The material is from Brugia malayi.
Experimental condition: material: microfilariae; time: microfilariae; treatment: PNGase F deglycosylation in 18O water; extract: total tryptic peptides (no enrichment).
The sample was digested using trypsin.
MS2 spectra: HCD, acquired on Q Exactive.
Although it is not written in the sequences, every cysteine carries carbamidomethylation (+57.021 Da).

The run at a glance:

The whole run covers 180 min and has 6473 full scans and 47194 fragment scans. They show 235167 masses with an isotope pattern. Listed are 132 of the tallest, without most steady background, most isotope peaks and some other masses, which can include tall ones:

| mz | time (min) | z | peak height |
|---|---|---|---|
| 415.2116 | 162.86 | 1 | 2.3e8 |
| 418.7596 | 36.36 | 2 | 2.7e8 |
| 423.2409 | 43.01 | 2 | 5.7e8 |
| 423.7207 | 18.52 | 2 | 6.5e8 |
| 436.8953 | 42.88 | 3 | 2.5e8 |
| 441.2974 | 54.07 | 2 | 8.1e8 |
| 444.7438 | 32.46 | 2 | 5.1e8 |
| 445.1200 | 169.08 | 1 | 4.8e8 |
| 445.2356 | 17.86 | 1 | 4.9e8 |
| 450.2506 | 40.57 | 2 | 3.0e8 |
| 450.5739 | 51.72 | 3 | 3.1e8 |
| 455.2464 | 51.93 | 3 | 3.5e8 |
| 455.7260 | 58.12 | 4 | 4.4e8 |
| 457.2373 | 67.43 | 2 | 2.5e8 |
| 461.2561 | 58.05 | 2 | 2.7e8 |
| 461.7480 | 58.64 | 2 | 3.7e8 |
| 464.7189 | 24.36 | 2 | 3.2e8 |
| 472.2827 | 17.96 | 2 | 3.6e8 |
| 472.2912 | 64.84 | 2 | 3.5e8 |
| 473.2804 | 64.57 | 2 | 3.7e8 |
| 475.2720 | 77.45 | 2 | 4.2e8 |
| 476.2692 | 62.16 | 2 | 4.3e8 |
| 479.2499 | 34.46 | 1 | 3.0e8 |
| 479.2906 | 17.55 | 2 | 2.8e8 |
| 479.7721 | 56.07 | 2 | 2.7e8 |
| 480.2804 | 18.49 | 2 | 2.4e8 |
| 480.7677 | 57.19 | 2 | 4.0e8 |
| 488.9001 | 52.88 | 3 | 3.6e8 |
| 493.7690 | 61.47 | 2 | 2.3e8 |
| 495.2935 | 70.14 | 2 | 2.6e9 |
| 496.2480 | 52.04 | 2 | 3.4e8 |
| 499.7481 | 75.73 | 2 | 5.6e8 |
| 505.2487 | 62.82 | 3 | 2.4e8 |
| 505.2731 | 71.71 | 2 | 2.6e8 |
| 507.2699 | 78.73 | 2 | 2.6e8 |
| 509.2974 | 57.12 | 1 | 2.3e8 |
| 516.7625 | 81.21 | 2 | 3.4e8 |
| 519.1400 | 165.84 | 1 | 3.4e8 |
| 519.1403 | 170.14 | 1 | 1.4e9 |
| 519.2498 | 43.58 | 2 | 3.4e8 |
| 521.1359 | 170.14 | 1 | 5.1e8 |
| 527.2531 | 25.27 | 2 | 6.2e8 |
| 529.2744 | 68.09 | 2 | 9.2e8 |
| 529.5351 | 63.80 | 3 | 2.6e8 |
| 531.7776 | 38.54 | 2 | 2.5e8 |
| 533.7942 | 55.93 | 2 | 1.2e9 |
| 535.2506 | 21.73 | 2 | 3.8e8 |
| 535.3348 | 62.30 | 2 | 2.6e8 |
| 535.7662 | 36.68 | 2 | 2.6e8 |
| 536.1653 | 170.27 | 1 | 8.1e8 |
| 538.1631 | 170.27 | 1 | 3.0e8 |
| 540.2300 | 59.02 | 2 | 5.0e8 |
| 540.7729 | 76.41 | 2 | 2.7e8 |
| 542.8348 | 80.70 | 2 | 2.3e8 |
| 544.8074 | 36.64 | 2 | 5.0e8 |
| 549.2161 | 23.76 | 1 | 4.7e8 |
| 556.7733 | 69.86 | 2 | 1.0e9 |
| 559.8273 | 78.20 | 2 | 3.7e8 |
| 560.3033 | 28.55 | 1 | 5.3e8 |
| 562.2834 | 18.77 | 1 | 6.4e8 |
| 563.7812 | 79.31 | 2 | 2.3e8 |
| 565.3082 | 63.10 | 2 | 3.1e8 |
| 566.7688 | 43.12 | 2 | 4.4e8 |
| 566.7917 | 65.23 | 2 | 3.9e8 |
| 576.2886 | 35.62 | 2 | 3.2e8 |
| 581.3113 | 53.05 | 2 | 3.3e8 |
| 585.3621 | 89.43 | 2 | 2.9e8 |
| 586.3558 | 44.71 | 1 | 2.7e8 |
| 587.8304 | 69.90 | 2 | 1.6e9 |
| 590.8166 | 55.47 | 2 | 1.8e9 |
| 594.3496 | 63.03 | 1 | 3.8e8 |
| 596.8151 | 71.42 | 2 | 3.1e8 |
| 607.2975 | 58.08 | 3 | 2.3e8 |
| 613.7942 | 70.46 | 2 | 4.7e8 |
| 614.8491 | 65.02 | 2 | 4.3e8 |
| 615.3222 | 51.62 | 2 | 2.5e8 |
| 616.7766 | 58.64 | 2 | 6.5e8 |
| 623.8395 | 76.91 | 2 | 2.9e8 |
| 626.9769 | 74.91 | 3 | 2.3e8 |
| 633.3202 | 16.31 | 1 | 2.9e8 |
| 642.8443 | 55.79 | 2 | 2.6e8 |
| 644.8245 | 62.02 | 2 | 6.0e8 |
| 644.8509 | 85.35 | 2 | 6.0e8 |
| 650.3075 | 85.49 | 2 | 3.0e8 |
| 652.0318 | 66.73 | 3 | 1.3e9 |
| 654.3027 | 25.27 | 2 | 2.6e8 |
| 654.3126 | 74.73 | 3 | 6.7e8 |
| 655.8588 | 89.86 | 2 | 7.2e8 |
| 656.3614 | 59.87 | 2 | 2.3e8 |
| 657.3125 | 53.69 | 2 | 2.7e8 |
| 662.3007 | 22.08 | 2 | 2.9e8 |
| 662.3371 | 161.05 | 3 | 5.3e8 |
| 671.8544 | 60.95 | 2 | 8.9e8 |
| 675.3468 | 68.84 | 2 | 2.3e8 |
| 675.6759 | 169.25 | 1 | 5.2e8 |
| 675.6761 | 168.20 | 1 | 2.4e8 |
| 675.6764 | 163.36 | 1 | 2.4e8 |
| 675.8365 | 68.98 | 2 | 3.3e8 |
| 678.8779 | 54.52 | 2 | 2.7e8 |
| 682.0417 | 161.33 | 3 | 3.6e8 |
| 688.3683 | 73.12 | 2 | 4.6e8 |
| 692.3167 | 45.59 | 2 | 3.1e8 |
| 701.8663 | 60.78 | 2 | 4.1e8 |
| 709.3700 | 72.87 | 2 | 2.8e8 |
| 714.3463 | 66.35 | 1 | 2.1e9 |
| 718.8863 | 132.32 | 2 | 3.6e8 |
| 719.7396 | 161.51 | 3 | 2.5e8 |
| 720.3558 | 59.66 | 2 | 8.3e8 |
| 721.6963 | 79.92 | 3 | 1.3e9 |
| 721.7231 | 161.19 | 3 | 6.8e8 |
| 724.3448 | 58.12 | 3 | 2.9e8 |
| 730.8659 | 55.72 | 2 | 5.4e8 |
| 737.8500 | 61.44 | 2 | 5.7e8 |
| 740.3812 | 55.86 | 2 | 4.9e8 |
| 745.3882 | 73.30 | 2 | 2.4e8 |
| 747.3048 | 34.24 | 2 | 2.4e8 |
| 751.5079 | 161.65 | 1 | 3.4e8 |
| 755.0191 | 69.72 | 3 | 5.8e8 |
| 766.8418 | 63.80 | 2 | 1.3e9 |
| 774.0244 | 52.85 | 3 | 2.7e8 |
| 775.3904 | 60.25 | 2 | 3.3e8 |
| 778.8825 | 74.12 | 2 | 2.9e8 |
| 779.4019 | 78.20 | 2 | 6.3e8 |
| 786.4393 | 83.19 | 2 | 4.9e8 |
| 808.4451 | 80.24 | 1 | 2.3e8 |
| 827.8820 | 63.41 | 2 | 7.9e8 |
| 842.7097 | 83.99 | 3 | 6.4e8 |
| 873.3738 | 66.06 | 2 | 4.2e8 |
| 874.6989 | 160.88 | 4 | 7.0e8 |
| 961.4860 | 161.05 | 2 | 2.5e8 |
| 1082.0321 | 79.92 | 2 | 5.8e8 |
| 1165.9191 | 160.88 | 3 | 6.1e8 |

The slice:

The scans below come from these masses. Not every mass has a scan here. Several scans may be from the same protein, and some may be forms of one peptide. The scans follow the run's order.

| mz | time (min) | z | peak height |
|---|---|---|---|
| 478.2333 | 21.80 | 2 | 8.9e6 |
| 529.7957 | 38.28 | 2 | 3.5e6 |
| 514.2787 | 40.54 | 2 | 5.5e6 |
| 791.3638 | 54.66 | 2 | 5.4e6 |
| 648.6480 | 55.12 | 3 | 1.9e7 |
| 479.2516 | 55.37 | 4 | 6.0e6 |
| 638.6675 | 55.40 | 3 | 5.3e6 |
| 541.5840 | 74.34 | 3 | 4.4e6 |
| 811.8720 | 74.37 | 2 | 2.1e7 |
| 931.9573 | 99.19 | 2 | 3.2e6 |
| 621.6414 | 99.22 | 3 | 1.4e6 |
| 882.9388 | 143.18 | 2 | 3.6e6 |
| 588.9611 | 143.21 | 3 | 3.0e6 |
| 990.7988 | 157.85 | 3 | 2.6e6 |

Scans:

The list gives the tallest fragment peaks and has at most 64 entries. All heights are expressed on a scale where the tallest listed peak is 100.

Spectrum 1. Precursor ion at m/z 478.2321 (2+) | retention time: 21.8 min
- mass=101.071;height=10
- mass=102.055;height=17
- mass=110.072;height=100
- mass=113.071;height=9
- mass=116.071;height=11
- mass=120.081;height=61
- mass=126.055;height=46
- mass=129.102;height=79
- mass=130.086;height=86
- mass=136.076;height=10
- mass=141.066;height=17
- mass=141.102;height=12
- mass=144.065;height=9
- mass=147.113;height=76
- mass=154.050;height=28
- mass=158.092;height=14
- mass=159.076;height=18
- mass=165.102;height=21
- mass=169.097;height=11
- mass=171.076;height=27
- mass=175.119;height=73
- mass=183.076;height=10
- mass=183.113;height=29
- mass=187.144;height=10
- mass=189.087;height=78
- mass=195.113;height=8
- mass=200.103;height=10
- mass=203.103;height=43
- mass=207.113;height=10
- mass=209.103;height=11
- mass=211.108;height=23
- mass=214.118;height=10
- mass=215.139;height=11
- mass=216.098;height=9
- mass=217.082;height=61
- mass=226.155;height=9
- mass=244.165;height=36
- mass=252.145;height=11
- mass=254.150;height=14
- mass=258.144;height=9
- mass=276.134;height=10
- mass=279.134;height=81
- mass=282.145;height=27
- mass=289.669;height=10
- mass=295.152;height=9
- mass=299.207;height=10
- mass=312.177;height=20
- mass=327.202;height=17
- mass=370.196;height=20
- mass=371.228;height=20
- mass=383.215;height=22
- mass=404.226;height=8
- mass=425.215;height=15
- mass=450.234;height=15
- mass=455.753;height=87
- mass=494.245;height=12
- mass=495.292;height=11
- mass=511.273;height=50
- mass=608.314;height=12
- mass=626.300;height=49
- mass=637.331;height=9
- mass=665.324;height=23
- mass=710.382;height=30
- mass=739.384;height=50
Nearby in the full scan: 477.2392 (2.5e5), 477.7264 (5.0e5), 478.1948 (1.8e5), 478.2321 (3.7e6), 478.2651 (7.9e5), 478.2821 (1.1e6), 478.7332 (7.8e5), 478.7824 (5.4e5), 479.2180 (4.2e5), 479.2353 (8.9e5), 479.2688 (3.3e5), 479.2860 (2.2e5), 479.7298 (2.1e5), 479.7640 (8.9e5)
Top hit: SELDQAHR
Confidence in the match: almost certain
From: Spectrin beta chain (Bma-unc-70, A0A1I9G2K0)
Peak labels:
| m/z | ion |
|---|---|
| 175.119 | y1 |
| 312.177 | y2 |
| 383.215 | y3 |
| 511.273 | y4 |
| 626.300 | y5 |
| 739.384 | y6 |
| 370.196 | y6^2 |
| 217.082 | b2 |
| 158.092 | y1-17 |
| 295.152 | y2-17 |
| 494.245 | y4-17 |
| 189.087 | a2 |
| 101.071 | immonium Q |
| 102.055 | immonium E |
| 110.072 | immonium H |

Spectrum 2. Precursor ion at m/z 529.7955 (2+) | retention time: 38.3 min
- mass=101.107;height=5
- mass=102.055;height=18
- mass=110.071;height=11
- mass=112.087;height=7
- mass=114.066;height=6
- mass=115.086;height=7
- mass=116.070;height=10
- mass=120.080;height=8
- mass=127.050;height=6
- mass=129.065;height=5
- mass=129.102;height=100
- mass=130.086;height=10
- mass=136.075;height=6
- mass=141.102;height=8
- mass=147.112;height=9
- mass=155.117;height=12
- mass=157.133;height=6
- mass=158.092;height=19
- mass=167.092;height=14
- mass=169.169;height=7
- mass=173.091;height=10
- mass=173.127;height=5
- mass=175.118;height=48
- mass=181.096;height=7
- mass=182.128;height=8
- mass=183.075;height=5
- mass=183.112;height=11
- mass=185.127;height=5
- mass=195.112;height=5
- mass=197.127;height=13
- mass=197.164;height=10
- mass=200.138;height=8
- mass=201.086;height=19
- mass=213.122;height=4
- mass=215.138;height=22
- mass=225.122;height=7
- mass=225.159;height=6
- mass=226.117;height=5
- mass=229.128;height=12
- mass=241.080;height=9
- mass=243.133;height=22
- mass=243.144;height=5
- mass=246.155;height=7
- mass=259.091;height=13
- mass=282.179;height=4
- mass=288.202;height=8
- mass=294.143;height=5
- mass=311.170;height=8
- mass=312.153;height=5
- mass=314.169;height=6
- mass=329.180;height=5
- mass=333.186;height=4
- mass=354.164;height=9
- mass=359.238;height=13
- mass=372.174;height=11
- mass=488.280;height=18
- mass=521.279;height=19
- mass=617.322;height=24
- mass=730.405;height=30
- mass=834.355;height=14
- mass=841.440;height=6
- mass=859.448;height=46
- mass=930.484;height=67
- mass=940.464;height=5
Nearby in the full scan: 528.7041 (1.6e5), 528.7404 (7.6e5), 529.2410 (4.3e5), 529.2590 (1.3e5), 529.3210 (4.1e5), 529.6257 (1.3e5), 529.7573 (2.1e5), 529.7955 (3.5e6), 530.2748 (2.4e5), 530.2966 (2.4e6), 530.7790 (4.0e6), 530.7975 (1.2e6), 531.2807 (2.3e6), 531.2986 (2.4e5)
Top hit: KAELEELAR
Confidence in the match: almost certain
From: Spectrin beta chain (Bma-unc-70, A0A1I9G2K0)
Peak labels:
| m/z | ion |
|---|---|
| 175.118 | y1 |
| 246.155 | y2 |
| 359.238 | y3 |
| 488.280 | y4 |
| 617.322 | y5 |
| 730.405 | y6 |
| 859.448 | y7 |
| 930.484 | y8 |
| 200.138 | b2 |
| 329.180 | b3 |
| 158.092 | y1-17 |
| 229.128 | y2-17 |
| 841.440 | y7-18 |
| 182.128 | b2-18 |
| 183.112 | b2-17 |
| 311.170 | b3-18 |
| 312.153 | b3-17 |
| 213.122 | b4-17^2 |
| 101.107 | a1 |
| 521.279 | prec-17^2 |
| 157.133 | int LA-28 |
| 173.091 | int AE-28 |
| 183.075 | int AE-18 |
| 185.127 | int LA |
| 201.086 | int AE |
| 215.138 | int EL-28 |
| 225.122 | int EL-18 |
| 241.080 | int EE-18 |
| 243.133 | int EL |
| 259.091 | int EE |
| 314.169 | int AEL |
| 354.164 | int ELE-18 |
| 372.174 | int ELE |
| 102.055 | immonium E |
| 112.087 | immonium R-17 |

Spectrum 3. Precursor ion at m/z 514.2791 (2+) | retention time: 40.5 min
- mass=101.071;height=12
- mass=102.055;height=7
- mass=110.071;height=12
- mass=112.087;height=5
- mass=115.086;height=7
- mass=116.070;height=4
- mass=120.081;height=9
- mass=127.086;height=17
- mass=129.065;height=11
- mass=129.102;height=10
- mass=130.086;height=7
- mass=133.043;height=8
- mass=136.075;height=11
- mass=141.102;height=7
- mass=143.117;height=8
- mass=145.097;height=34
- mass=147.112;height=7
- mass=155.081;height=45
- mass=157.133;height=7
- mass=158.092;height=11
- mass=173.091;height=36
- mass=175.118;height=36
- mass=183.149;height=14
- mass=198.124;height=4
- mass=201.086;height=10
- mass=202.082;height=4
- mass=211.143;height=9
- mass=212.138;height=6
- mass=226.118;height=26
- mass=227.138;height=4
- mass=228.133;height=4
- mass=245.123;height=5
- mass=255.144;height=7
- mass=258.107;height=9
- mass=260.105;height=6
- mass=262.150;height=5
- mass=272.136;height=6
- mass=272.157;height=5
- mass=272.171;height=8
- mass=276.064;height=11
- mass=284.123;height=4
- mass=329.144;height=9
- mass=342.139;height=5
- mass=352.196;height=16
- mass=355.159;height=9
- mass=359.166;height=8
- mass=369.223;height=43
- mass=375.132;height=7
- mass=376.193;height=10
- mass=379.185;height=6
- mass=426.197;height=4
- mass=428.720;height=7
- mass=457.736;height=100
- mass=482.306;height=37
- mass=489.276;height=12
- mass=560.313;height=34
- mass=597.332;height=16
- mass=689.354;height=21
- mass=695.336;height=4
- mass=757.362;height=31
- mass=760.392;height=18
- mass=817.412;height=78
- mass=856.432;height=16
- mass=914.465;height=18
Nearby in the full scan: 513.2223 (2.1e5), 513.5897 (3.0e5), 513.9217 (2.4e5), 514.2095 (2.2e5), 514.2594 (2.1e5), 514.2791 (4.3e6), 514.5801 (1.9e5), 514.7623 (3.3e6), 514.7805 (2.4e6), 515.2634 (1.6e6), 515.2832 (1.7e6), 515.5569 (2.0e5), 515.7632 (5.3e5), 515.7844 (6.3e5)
Top hit: IPGAEAINSR
Confidence in the match: almost certain
From: Spectrin beta chain (Bma-unc-70, A0A1I9G2K0)
Peak labels:
| m/z | ion |
|---|---|
| 175.118 | y1 |
| 262.150 | y2 |
| 376.193 | y3 |
| 489.276 | y4 |
| 560.313 | y5 |
| 689.354 | y6 |
| 760.392 | y7 |
| 817.412 | y8 |
| 914.465 | y9 |
| 457.736 | y9^2 |
| 211.143 | b2 |
| 158.092 | y1-17 |
| 245.123 | y2-17 |
| 359.166 | y3-17 |
| 183.149 | a2 |
| 226.118 | int PGA |
| 258.107 | int GAE |
| 329.144 | int GAEA |
| 355.159 | int PGAE |
| 426.197 | int PGAEA |
| 102.055 | immonium E |
| 112.087 | immonium R-17 |
Likely co-fragmented peptide: TAVCDIPPR, charge 2, m/z 514.76; its peaks: b2 173.091, b3 272.157, y2 272.171, y3 369.223, y4 482.306, y5 597.332, y6 757.362, y7 856.432

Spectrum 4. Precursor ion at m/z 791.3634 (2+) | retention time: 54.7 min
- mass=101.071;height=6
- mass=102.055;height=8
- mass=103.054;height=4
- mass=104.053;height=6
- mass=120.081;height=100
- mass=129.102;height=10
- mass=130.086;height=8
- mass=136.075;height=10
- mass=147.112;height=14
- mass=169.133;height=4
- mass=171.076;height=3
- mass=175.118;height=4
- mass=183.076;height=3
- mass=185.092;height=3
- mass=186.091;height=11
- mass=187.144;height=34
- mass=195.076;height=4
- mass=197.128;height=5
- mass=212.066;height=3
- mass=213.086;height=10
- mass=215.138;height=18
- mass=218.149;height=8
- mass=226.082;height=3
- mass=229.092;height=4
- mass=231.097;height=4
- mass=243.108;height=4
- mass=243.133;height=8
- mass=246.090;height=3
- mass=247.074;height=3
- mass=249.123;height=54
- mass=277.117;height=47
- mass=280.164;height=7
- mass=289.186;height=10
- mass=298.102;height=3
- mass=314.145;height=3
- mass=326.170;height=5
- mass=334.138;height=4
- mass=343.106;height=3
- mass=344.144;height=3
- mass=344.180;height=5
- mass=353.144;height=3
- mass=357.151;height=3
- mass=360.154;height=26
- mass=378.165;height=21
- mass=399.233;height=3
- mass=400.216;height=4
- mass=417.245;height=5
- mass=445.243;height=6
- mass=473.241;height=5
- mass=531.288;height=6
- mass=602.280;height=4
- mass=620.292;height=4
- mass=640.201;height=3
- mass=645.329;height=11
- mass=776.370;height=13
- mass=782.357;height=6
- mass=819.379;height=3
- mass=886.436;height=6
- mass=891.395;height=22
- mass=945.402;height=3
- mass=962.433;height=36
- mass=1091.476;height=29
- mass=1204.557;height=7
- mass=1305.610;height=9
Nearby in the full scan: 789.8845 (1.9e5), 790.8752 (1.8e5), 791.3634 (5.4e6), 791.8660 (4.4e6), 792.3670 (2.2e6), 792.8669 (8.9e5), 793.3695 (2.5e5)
Top hit: FETLEADMNNQAAK
Confidence in the match: almost certain
From: Spectrin beta chain (Bma-unc-70, A0A1I9G2K0)
Peak labels:
| m/z | ion |
|---|---|
| 147.112 | y1 |
| 218.149 | y2 |
| 289.186 | y3 |
| 417.245 | y4 |
| 531.288 | y5 |
| 645.329 | y6 |
| 776.370 | y7 |
| 891.395 | y8 |
| 962.433 | y9 |
| 1091.476 | y10 |
| 1204.557 | y11 |
| 1305.610 | y12 |
| 277.117 | b2 |
| 378.165 | b3 |
| 620.292 | b5 |
| 129.102 | y1-18 |
| 130.086 | y1-17 |
| 399.233 | y4-18 |
| 400.216 | y4-17 |
| 945.402 | y9-17 |
| 360.154 | b3-18 |
| 473.241 | b4-18 |
| 602.280 | b5-18 |
| 249.123 | a2 |
| 782.357 | prec-18^2 |
| 187.144 | int TL-28 |
| 197.128 | int TL-18 |
| 213.086 | int ET-18 |
| 215.138 | int TL |
| 229.092 | int NN |
| 231.097 | int ET |
| 243.108 | int NQ |
| 243.133 | int LE |
| 246.090 | int MN |
| 247.074 | int DM |
| 314.145 | int NQA |
| 326.170 | int ETL-18 |
| 344.180 | int ETL |
| 357.151 | int NNQ |
| 101.071 | immonium Q |
| 102.055 | immonium E |
| 104.053 | immonium M |
| 120.081 | immonium F |

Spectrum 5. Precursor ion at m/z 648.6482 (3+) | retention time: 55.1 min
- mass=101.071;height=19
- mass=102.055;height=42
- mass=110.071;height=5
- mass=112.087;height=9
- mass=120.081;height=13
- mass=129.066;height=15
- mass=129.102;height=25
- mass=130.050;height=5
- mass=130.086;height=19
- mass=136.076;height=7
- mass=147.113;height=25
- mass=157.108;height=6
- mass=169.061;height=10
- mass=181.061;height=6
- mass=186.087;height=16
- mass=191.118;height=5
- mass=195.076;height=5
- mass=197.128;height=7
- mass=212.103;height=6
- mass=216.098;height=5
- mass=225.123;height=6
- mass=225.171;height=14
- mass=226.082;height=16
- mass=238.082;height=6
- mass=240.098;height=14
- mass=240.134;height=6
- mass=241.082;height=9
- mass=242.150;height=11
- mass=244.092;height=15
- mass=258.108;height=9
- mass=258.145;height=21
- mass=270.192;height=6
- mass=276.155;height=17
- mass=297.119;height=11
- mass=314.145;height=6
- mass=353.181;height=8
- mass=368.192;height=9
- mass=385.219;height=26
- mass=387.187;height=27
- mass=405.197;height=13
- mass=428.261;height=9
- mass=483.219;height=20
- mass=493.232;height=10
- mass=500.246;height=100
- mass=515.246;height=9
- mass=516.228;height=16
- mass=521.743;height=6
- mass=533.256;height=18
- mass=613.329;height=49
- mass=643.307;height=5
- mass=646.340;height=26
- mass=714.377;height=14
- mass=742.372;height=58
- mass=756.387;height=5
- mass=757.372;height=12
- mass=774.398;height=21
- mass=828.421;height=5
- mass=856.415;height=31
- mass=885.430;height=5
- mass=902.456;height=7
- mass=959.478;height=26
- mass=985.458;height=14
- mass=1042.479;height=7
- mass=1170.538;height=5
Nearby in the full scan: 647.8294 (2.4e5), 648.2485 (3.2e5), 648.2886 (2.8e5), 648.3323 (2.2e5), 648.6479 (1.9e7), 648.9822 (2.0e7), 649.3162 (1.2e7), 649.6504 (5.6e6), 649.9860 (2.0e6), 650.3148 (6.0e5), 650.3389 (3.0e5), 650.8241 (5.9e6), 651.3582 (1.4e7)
Top hit: RLDDLENEGQQLQEEK
Confidence in the match: almost certain
From: Spectrin beta chain (Bma-unc-70, A0A1I9G2K0)
Peak labels:
| m/z | ion |
|---|---|
| 147.113 | y1 |
| 276.155 | y2 |
| 405.197 | y3 |
| 533.256 | y4 |
| 646.340 | y5 |
| 774.398 | y6 |
| 902.456 | y7 |
| 959.478 | y8 |
| 270.192 | b2 |
| 385.219 | b3 |
| 500.246 | b4 |
| 613.329 | b5 |
| 742.372 | b6 |
| 856.415 | b7 |
| 985.458 | b8 |
| 493.232 | b8^2 |
| 1042.479 | b9 |
| 521.743 | b9^2 |
| 1170.538 | b10 |
| 129.102 | y1-18 |
| 130.086 | y1-17 |
| 258.145 | y2-18 |
| 387.187 | y3-18 |
| 515.246 | y4-18 |
| 516.228 | y4-17 |
| 756.387 | y6-18 |
| 757.372 | y6-17 |
| 885.430 | y7-17 |
| 368.192 | b3-17 |
| 483.219 | b4-17 |
| 714.377 | a6 |
| 828.421 | a7 |
| 186.087 | int GQ |
| 216.098 | int EN-28 |
| 226.082 | int EN-18 |
| 240.098 | int QE-18 |
| 242.150 | int QL |
| 244.092 | int EN |
| 258.108 | int QE |
| 314.145 | int GQQ |
| 101.071 | immonium Q |
| 102.055 | immonium E |
| 112.087 | immonium R-17 |

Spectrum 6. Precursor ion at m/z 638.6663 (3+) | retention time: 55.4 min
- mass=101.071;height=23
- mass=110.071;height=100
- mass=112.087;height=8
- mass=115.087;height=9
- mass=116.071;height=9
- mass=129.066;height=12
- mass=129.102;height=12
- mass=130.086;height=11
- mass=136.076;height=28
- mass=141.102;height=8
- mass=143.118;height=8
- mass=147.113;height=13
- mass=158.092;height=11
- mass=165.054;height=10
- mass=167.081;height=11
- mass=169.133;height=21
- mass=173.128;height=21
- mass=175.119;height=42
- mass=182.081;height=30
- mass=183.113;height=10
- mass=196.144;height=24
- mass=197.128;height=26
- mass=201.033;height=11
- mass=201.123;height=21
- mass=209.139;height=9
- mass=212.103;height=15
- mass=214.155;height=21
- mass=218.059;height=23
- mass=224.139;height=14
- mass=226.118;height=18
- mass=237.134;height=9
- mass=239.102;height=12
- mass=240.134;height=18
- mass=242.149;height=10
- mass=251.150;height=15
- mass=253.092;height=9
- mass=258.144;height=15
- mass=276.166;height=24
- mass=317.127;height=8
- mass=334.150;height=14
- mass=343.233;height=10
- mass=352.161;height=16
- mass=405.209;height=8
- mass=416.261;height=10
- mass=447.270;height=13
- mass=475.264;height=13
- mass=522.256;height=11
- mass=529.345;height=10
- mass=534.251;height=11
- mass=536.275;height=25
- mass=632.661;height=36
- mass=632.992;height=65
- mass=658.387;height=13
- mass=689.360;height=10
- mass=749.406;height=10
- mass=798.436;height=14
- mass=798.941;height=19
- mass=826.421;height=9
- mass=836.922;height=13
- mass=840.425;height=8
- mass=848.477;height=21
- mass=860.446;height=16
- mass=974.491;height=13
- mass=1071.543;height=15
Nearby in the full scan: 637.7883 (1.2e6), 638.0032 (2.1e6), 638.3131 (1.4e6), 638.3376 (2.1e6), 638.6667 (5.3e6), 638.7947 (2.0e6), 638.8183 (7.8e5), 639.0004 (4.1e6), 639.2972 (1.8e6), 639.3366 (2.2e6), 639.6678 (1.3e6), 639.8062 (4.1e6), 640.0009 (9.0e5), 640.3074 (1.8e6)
Top hit: QLLHVDHPNSDEILQR
Confidence in the match: almost certain
From: Spectrin beta chain (Bma-unc-70, A0A1I9G2K0)
Peak labels:
| m/z | ion |
|---|---|
| 175.119 | y1 |
| 416.261 | y3 |
| 529.345 | y4 |
| 658.387 | y5 |
| 860.446 | y7 |
| 974.491 | y8 |
| 1071.543 | y9 |
| 536.275 | y9^2 |
| 836.922 | y14^2 |
| 242.149 | b2 |
| 158.092 | y1-17 |
| 224.139 | b2-18 |
| 475.264 | b4-17 |
| 689.360 | b6-17 |
| 826.421 | b7-17 |
| 101.071 | a1 |
| 214.155 | a2 |
| 632.661 | prec-18^3 |
| 632.992 | prec-17^3 |
| 209.139 | int HV-28 |
| 212.103 | int PN |
| 237.134 | int HV |
| 251.150 | int LH |
| 253.092 | int DH |
| 352.161 | int HVD |
| 110.071 | immonium H |
| 112.087 | immonium R-17 |

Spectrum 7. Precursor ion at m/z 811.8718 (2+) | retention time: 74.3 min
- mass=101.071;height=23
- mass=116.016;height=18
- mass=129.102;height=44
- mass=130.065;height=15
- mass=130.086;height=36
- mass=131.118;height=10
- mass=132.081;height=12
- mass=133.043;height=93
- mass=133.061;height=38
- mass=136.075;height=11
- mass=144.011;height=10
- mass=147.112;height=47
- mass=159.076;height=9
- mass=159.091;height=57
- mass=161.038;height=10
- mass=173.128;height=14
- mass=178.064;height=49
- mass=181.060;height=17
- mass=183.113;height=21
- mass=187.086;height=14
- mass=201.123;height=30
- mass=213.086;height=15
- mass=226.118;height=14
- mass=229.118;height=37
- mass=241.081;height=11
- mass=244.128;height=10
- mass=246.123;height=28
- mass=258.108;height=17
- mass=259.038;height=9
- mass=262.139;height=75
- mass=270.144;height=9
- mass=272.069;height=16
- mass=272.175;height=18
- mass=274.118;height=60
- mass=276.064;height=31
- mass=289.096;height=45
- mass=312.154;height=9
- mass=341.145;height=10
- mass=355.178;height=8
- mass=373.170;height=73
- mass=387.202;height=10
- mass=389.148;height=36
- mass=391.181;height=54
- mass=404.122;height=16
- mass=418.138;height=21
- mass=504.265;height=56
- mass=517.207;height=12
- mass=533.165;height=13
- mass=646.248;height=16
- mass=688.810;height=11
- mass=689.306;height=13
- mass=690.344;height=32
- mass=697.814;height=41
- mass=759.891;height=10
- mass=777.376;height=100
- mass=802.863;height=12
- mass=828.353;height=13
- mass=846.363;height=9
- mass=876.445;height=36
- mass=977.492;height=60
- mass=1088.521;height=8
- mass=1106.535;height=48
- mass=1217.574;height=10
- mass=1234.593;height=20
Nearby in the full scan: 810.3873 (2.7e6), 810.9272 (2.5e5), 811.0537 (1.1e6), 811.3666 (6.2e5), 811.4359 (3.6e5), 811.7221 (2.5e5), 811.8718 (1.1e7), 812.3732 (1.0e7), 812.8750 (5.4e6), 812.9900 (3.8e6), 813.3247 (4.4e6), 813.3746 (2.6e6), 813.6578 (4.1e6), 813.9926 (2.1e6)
Top hit: IDCQETVSWIEDK
Confidence in the match: almost certain
From: Spectrin beta chain (Bma-unc-70, A0A1I9G2K0)
Peak labels:
| m/z | ion |
|---|---|
| 147.112 | y1 |
| 262.139 | y2 |
| 391.181 | y3 |
| 504.265 | y4 |
| 690.344 | y5 |
| 777.376 | y6 |
| 876.445 | y7 |
| 977.492 | y8 |
| 1106.535 | y9 |
| 1234.593 | y10 |
| 697.814 | y11^2 |
| 229.118 | b2 |
| 389.148 | b3 |
| 517.207 | b4 |
| 646.248 | b5 |
| 846.363 | b7 |
| 129.102 | y1-18 |
| 130.086 | y1-17 |
| 244.128 | y2-18 |
| 373.170 | y3-18 |
| 1088.521 | y9-18 |
| 1217.574 | y10-17 |
| 688.810 | y11-18^2 |
| 689.306 | y11-17^2 |
| 828.353 | b7-18 |
| 201.123 | a2 |
| 802.863 | prec-18^2 |
| 246.123 | int SW-28 |
| 258.108 | int QE |
| 274.118 | int SW |
| 276.064 | int DC |
| 289.096 | int CQ |
| 387.202 | int SWI |
| 404.122 | int DCQ |
| 418.138 | int CQE |
| 533.165 | int DCQE |
| 101.071 | immonium Q |
| 133.043 | immonium C(cam) |
| 159.091 | immonium W |

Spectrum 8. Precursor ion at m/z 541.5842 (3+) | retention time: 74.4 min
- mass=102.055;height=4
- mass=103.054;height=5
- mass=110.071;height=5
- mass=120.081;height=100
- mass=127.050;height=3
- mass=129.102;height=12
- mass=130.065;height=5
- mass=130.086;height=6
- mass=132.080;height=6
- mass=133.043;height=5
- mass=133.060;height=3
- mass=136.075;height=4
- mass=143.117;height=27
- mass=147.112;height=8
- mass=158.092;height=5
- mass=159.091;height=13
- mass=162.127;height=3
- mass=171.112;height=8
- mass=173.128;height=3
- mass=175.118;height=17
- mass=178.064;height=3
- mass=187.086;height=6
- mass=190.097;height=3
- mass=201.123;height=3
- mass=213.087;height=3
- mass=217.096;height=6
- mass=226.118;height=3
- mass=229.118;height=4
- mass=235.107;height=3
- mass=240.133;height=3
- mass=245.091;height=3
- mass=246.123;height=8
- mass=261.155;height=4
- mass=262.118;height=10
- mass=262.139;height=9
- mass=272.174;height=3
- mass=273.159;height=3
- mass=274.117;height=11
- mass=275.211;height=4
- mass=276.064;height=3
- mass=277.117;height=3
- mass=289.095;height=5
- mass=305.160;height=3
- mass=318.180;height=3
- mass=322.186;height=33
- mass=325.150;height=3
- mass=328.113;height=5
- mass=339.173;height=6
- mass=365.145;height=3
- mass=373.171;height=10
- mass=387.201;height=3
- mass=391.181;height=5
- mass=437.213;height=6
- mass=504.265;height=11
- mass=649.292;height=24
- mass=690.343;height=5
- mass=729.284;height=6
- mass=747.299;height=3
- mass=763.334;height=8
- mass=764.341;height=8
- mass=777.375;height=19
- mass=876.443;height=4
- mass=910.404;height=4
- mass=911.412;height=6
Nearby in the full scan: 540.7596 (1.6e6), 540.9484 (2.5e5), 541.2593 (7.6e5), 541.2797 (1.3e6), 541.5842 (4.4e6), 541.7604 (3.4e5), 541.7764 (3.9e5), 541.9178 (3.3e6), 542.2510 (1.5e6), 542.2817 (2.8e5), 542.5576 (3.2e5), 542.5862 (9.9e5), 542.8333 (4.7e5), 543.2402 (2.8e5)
The same neutral mass as scan 7, in a different charge state and at about the same time. Shared peaks include scan 7's b2, y1, y2, y3, y4, y5, y6 and y7.
Top hit: IDCQETVSWIEDK
Confidence in the match: almost certain
From: Spectrin beta chain (Bma-unc-70, A0A1I9G2K0)
Peak labels:
| m/z | ion |
|---|---|
| 147.112 | y1 |
| 262.139 | y2 |
| 391.181 | y3 |
| 504.265 | y4 |
| 690.343 | y5 |
| 777.375 | y6 |
| 876.443 | y7 |
| 229.118 | b2 |
| 747.299 | b6 |
| 129.102 | y1-18 |
| 130.086 | y1-17 |
| 373.171 | y3-18 |
| 187.086 | y3-18^2 |
| 729.284 | b6-18 |
| 201.123 | a2 |
| 387.201 | int SWI |
| 102.055 | immonium E |
| 133.043 | immonium C(cam) |
| 159.091 | immonium W |
Likely co-fragmented peptide: GLFNPDDFR, charge 2, m/z 540.76; its peaks: b2 171.112, y1 175.118, b3 318.180, y2 322.186, y3 437.213, y5 649.292, y6 763.334, y7 910.404

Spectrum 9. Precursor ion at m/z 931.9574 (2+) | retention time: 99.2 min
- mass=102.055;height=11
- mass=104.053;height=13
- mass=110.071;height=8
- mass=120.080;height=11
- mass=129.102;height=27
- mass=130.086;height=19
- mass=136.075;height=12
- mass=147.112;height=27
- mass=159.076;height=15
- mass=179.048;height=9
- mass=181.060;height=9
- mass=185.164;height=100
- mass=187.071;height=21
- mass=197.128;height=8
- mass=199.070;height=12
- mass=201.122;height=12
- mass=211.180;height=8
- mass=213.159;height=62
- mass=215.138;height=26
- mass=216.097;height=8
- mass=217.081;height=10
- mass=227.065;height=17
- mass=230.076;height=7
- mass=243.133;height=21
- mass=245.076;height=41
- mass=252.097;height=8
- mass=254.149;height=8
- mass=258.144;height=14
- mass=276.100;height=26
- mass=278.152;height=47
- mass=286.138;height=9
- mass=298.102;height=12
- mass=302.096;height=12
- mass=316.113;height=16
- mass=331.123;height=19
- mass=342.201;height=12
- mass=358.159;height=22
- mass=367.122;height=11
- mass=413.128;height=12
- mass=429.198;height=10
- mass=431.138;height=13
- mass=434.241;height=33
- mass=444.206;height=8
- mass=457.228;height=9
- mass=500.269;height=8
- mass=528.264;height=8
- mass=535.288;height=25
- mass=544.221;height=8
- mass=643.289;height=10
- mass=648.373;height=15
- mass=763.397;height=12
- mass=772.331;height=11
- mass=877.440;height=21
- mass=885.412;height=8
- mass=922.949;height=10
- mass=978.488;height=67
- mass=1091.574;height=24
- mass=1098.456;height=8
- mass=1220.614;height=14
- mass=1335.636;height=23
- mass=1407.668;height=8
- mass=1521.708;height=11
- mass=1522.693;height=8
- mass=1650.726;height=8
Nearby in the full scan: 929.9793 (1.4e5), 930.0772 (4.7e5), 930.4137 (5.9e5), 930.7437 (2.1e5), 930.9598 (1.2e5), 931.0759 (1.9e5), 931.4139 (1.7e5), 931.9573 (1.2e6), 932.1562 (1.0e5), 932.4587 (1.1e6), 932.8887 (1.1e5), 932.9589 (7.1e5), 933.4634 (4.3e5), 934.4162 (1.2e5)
Top hit: VLEDADELTNDLTGVMK
Confidence in the match: almost certain
From: Spectrin beta chain (Bma-unc-70, A0A1I9G2K0)
Peak labels:
| m/z | ion |
|---|---|
| 147.112 | y1 |
| 278.152 | y2 |
| 434.241 | y4 |
| 535.288 | y5 |
| 648.373 | y6 |
| 763.397 | y7 |
| 877.440 | y8 |
| 978.488 | y9 |
| 1091.574 | y10 |
| 1220.614 | y11 |
| 1335.636 | y12 |
| 1521.708 | y14 |
| 213.159 | b2 |
| 342.201 | b3 |
| 457.228 | b4 |
| 528.264 | b5 |
| 643.289 | b6 |
| 772.331 | b7 |
| 885.412 | b8 |
| 129.102 | y1-18 |
| 130.086 | y1-17 |
| 185.164 | a2 |
| 500.269 | a5 |
| 922.949 | prec-18^2 |
| 159.076 | int TG |
| 187.071 | int DA |
| 197.128 | int LT-18 |
| 215.138 | int LT |
| 216.097 | int TN |
| 217.081 | int ED-28 |
| 227.065 | int ED-18 |
| 230.076 | int ND |
| 243.133 | int LE |
| 245.076 | int ED |
| 258.144 | int TGV |
| 298.102 | int EDA-18 |
| 302.096 | int DAD |
| 316.113 | int EDA |
| 331.123 | int TND |
| 358.159 | int LED |
| 429.198 | int LEDA |
| 431.138 | int EDAD |
| 444.206 | int LTND |
| 102.055 | immonium E |
| 104.053 | immonium M |

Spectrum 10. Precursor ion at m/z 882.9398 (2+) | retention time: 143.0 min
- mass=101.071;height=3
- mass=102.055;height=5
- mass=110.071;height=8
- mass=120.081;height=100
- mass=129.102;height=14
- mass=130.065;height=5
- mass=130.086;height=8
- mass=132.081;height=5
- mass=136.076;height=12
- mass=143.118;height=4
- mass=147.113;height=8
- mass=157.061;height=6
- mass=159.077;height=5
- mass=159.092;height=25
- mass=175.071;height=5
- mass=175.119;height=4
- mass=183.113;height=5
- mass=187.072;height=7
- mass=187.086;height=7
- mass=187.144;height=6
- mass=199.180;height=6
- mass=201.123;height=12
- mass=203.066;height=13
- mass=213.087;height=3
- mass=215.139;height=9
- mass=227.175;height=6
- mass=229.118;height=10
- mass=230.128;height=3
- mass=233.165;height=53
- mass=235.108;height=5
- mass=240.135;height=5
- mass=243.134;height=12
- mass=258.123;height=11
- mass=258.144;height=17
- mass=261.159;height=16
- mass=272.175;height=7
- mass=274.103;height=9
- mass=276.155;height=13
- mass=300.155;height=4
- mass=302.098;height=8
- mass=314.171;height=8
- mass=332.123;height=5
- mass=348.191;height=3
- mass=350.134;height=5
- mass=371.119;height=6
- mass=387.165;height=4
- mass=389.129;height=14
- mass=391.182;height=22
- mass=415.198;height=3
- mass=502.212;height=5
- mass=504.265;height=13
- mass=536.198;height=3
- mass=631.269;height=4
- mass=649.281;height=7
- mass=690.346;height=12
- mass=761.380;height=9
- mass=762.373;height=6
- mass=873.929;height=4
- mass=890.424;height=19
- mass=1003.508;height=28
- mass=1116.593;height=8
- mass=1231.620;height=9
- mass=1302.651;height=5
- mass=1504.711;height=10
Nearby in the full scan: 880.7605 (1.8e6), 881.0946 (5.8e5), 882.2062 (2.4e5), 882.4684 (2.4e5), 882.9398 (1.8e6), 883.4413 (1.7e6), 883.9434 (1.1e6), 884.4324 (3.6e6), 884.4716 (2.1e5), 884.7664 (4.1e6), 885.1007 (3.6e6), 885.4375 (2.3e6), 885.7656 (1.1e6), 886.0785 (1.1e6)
Top hit: LFSDADIIEAWIDEK
Confidence in the match: almost certain
From: Spectrin beta chain (Bma-unc-70, A0A1I9G2K0)
Peak labels:
| m/z | ion |
|---|---|
| 147.113 | y1 |
| 276.155 | y2 |
| 391.182 | y3 |
| 504.265 | y4 |
| 690.346 | y5 |
| 761.380 | y6 |
| 890.424 | y7 |
| 1003.508 | y8 |
| 1116.593 | y9 |
| 1231.620 | y10 |
| 1302.651 | y11 |
| 1504.711 | y13 |
| 261.159 | b2 |
| 348.191 | b3 |
| 649.281 | b6 |
| 762.373 | b7 |
| 129.102 | y1-18 |
| 130.086 | y1-17 |
| 258.144 | y2-18 |
| 631.269 | b6-18 |
| 233.165 | a2 |
| 873.929 | prec-18^2 |
| 159.077 | int DA-28 |
| 175.071 | int SD-28 |
| 187.072 | int DA |
| 199.180 | int II-28 |
| 201.123 | int DI-28 |
| 203.066 | int SD |
| 215.139 | int IE-28 |
| 227.175 | int II |
| 229.118 | int DI |
| 230.128 | int AW-28 |
| 235.108 | int FS |
| 243.134 | int IE |
| 258.123 | int AW |
| 274.103 | int SDA |
| 300.155 | int ADI |
| 302.098 | int DAD |
| 314.171 | int IEA |
| 332.123 | int FSD-18 |
| 350.134 | int FSD |
| 387.165 | int EAW |
| 389.129 | int SDAD |
| 415.198 | int WID |
| 102.055 | immonium E |
| 120.081 | immonium F |
| 159.092 | immonium W |

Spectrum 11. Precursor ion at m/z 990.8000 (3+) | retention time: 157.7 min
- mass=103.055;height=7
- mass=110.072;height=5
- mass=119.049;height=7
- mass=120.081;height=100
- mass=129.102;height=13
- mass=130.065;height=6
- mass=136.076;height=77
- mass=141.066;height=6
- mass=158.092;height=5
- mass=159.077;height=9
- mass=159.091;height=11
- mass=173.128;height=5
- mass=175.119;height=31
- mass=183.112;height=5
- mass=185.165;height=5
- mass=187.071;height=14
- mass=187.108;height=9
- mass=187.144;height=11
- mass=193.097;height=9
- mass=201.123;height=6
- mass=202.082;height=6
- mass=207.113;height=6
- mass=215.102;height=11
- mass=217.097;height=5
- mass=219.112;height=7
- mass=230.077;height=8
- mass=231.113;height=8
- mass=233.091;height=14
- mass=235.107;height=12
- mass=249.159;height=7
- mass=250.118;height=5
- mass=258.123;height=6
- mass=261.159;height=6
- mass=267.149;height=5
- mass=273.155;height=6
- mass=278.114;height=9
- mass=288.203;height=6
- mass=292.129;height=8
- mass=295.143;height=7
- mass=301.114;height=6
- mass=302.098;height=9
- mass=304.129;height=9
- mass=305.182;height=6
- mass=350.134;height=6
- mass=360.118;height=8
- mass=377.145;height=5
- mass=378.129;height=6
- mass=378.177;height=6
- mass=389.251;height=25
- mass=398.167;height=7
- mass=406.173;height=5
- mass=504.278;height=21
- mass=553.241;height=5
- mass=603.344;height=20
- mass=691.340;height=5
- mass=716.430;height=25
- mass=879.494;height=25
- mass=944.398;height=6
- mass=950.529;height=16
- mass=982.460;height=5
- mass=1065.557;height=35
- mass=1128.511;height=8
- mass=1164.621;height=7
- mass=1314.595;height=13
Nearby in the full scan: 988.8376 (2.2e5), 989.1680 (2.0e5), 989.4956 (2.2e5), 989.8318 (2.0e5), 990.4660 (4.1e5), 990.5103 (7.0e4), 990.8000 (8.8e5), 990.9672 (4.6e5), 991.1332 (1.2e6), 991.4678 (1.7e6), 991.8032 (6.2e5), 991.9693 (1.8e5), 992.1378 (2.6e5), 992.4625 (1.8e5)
Top hit: LSGGVNYYQFFNDADDVDAYLVDTLR
Confidence in the match: almost certain
From: Spectrin beta chain (Bma-unc-70, A0A1I9G2K0)
Peak labels:
| m/z | ion |
|---|---|
| 175.119 | y1 |
| 288.203 | y2 |
| 389.251 | y3 |
| 504.278 | y4 |
| 603.344 | y5 |
| 716.430 | y6 |
| 879.494 | y7 |
| 950.529 | y8 |
| 1065.557 | y9 |
| 1164.621 | y10 |
| 201.123 | b2 |
| 691.340 | b7 |
| 982.460 | b9 |
| 158.092 | y1-17 |
| 183.112 | b2-18 |
| 173.128 | a2 |
| 159.077 | int DA-28 |
| 187.071 | int DA |
| 187.108 | int DV-28 |
| 202.082 | int SGG |
| 207.113 | int AY-28 |
| 215.102 | int DV |
| 230.077 | int ND |
| 235.107 | int AY |
| 267.149 | int FF-28 |
| 292.129 | int YQ |
| 295.143 | int FF |
| 301.114 | int NDA |
| 302.098 | int DAD |
| 350.134 | int DAY |
| 377.145 | int FND |
| 120.081 | immonium F |
| 136.076 | immonium Y |
Likely co-fragmented peptide: GYGGAFIWALDFDDFTGK, charge 2, m/z 990.46; its peaks: b3 278.114, y3 305.182, b5 406.173, b6 553.241, y8 944.398, y11 1314.595

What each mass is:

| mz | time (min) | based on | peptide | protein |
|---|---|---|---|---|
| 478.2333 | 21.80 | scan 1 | SELDQAHR | Bma-unc-70 |
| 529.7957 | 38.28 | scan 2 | KAELEELAR | Bma-unc-70 |
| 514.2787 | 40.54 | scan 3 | IPGAEAINSR | Bma-unc-70 |
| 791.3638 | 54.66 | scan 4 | FETLEADMNNQAAK | Bma-unc-70 |
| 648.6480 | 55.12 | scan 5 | RLDDLENEGQQLQEEK | Bma-unc-70 |
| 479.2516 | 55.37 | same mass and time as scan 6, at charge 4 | QLLHVDHPNSDEILQR | Bma-unc-70 |
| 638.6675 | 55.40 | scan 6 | QLLHVDHPNSDEILQR | Bma-unc-70 |
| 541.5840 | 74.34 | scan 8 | IDCQETVSWIEDK | Bma-unc-70 |
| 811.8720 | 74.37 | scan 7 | IDCQETVSWIEDK | Bma-unc-70 |
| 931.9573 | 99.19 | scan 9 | VLEDADELTNDLTGVMK | Bma-unc-70 |
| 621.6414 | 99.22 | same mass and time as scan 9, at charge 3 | VLEDADELTNDLTGVMK | Bma-unc-70 |
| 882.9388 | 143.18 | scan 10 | LFSDADIIEAWIDEK | Bma-unc-70 |
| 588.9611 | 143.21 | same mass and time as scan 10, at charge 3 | LFSDADIIEAWIDEK | Bma-unc-70 |
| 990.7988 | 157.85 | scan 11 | LSGGVNYYQFFNDADDVDAYLVDTLR | Bma-unc-70 |

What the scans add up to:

- Scans 1, 2, 3, 4, 5, 6, 7, 8, 9, 10 and 11: 10 peptides of Spectrin beta chain (Bma-unc-70, A0A1I9G2K0). These scans cover residues 747-772, 794-819, 885-893, 908-922, 945-958, 968-983, 1003-1010, 1016-1028 and 1031-1047 of its 2416 residues.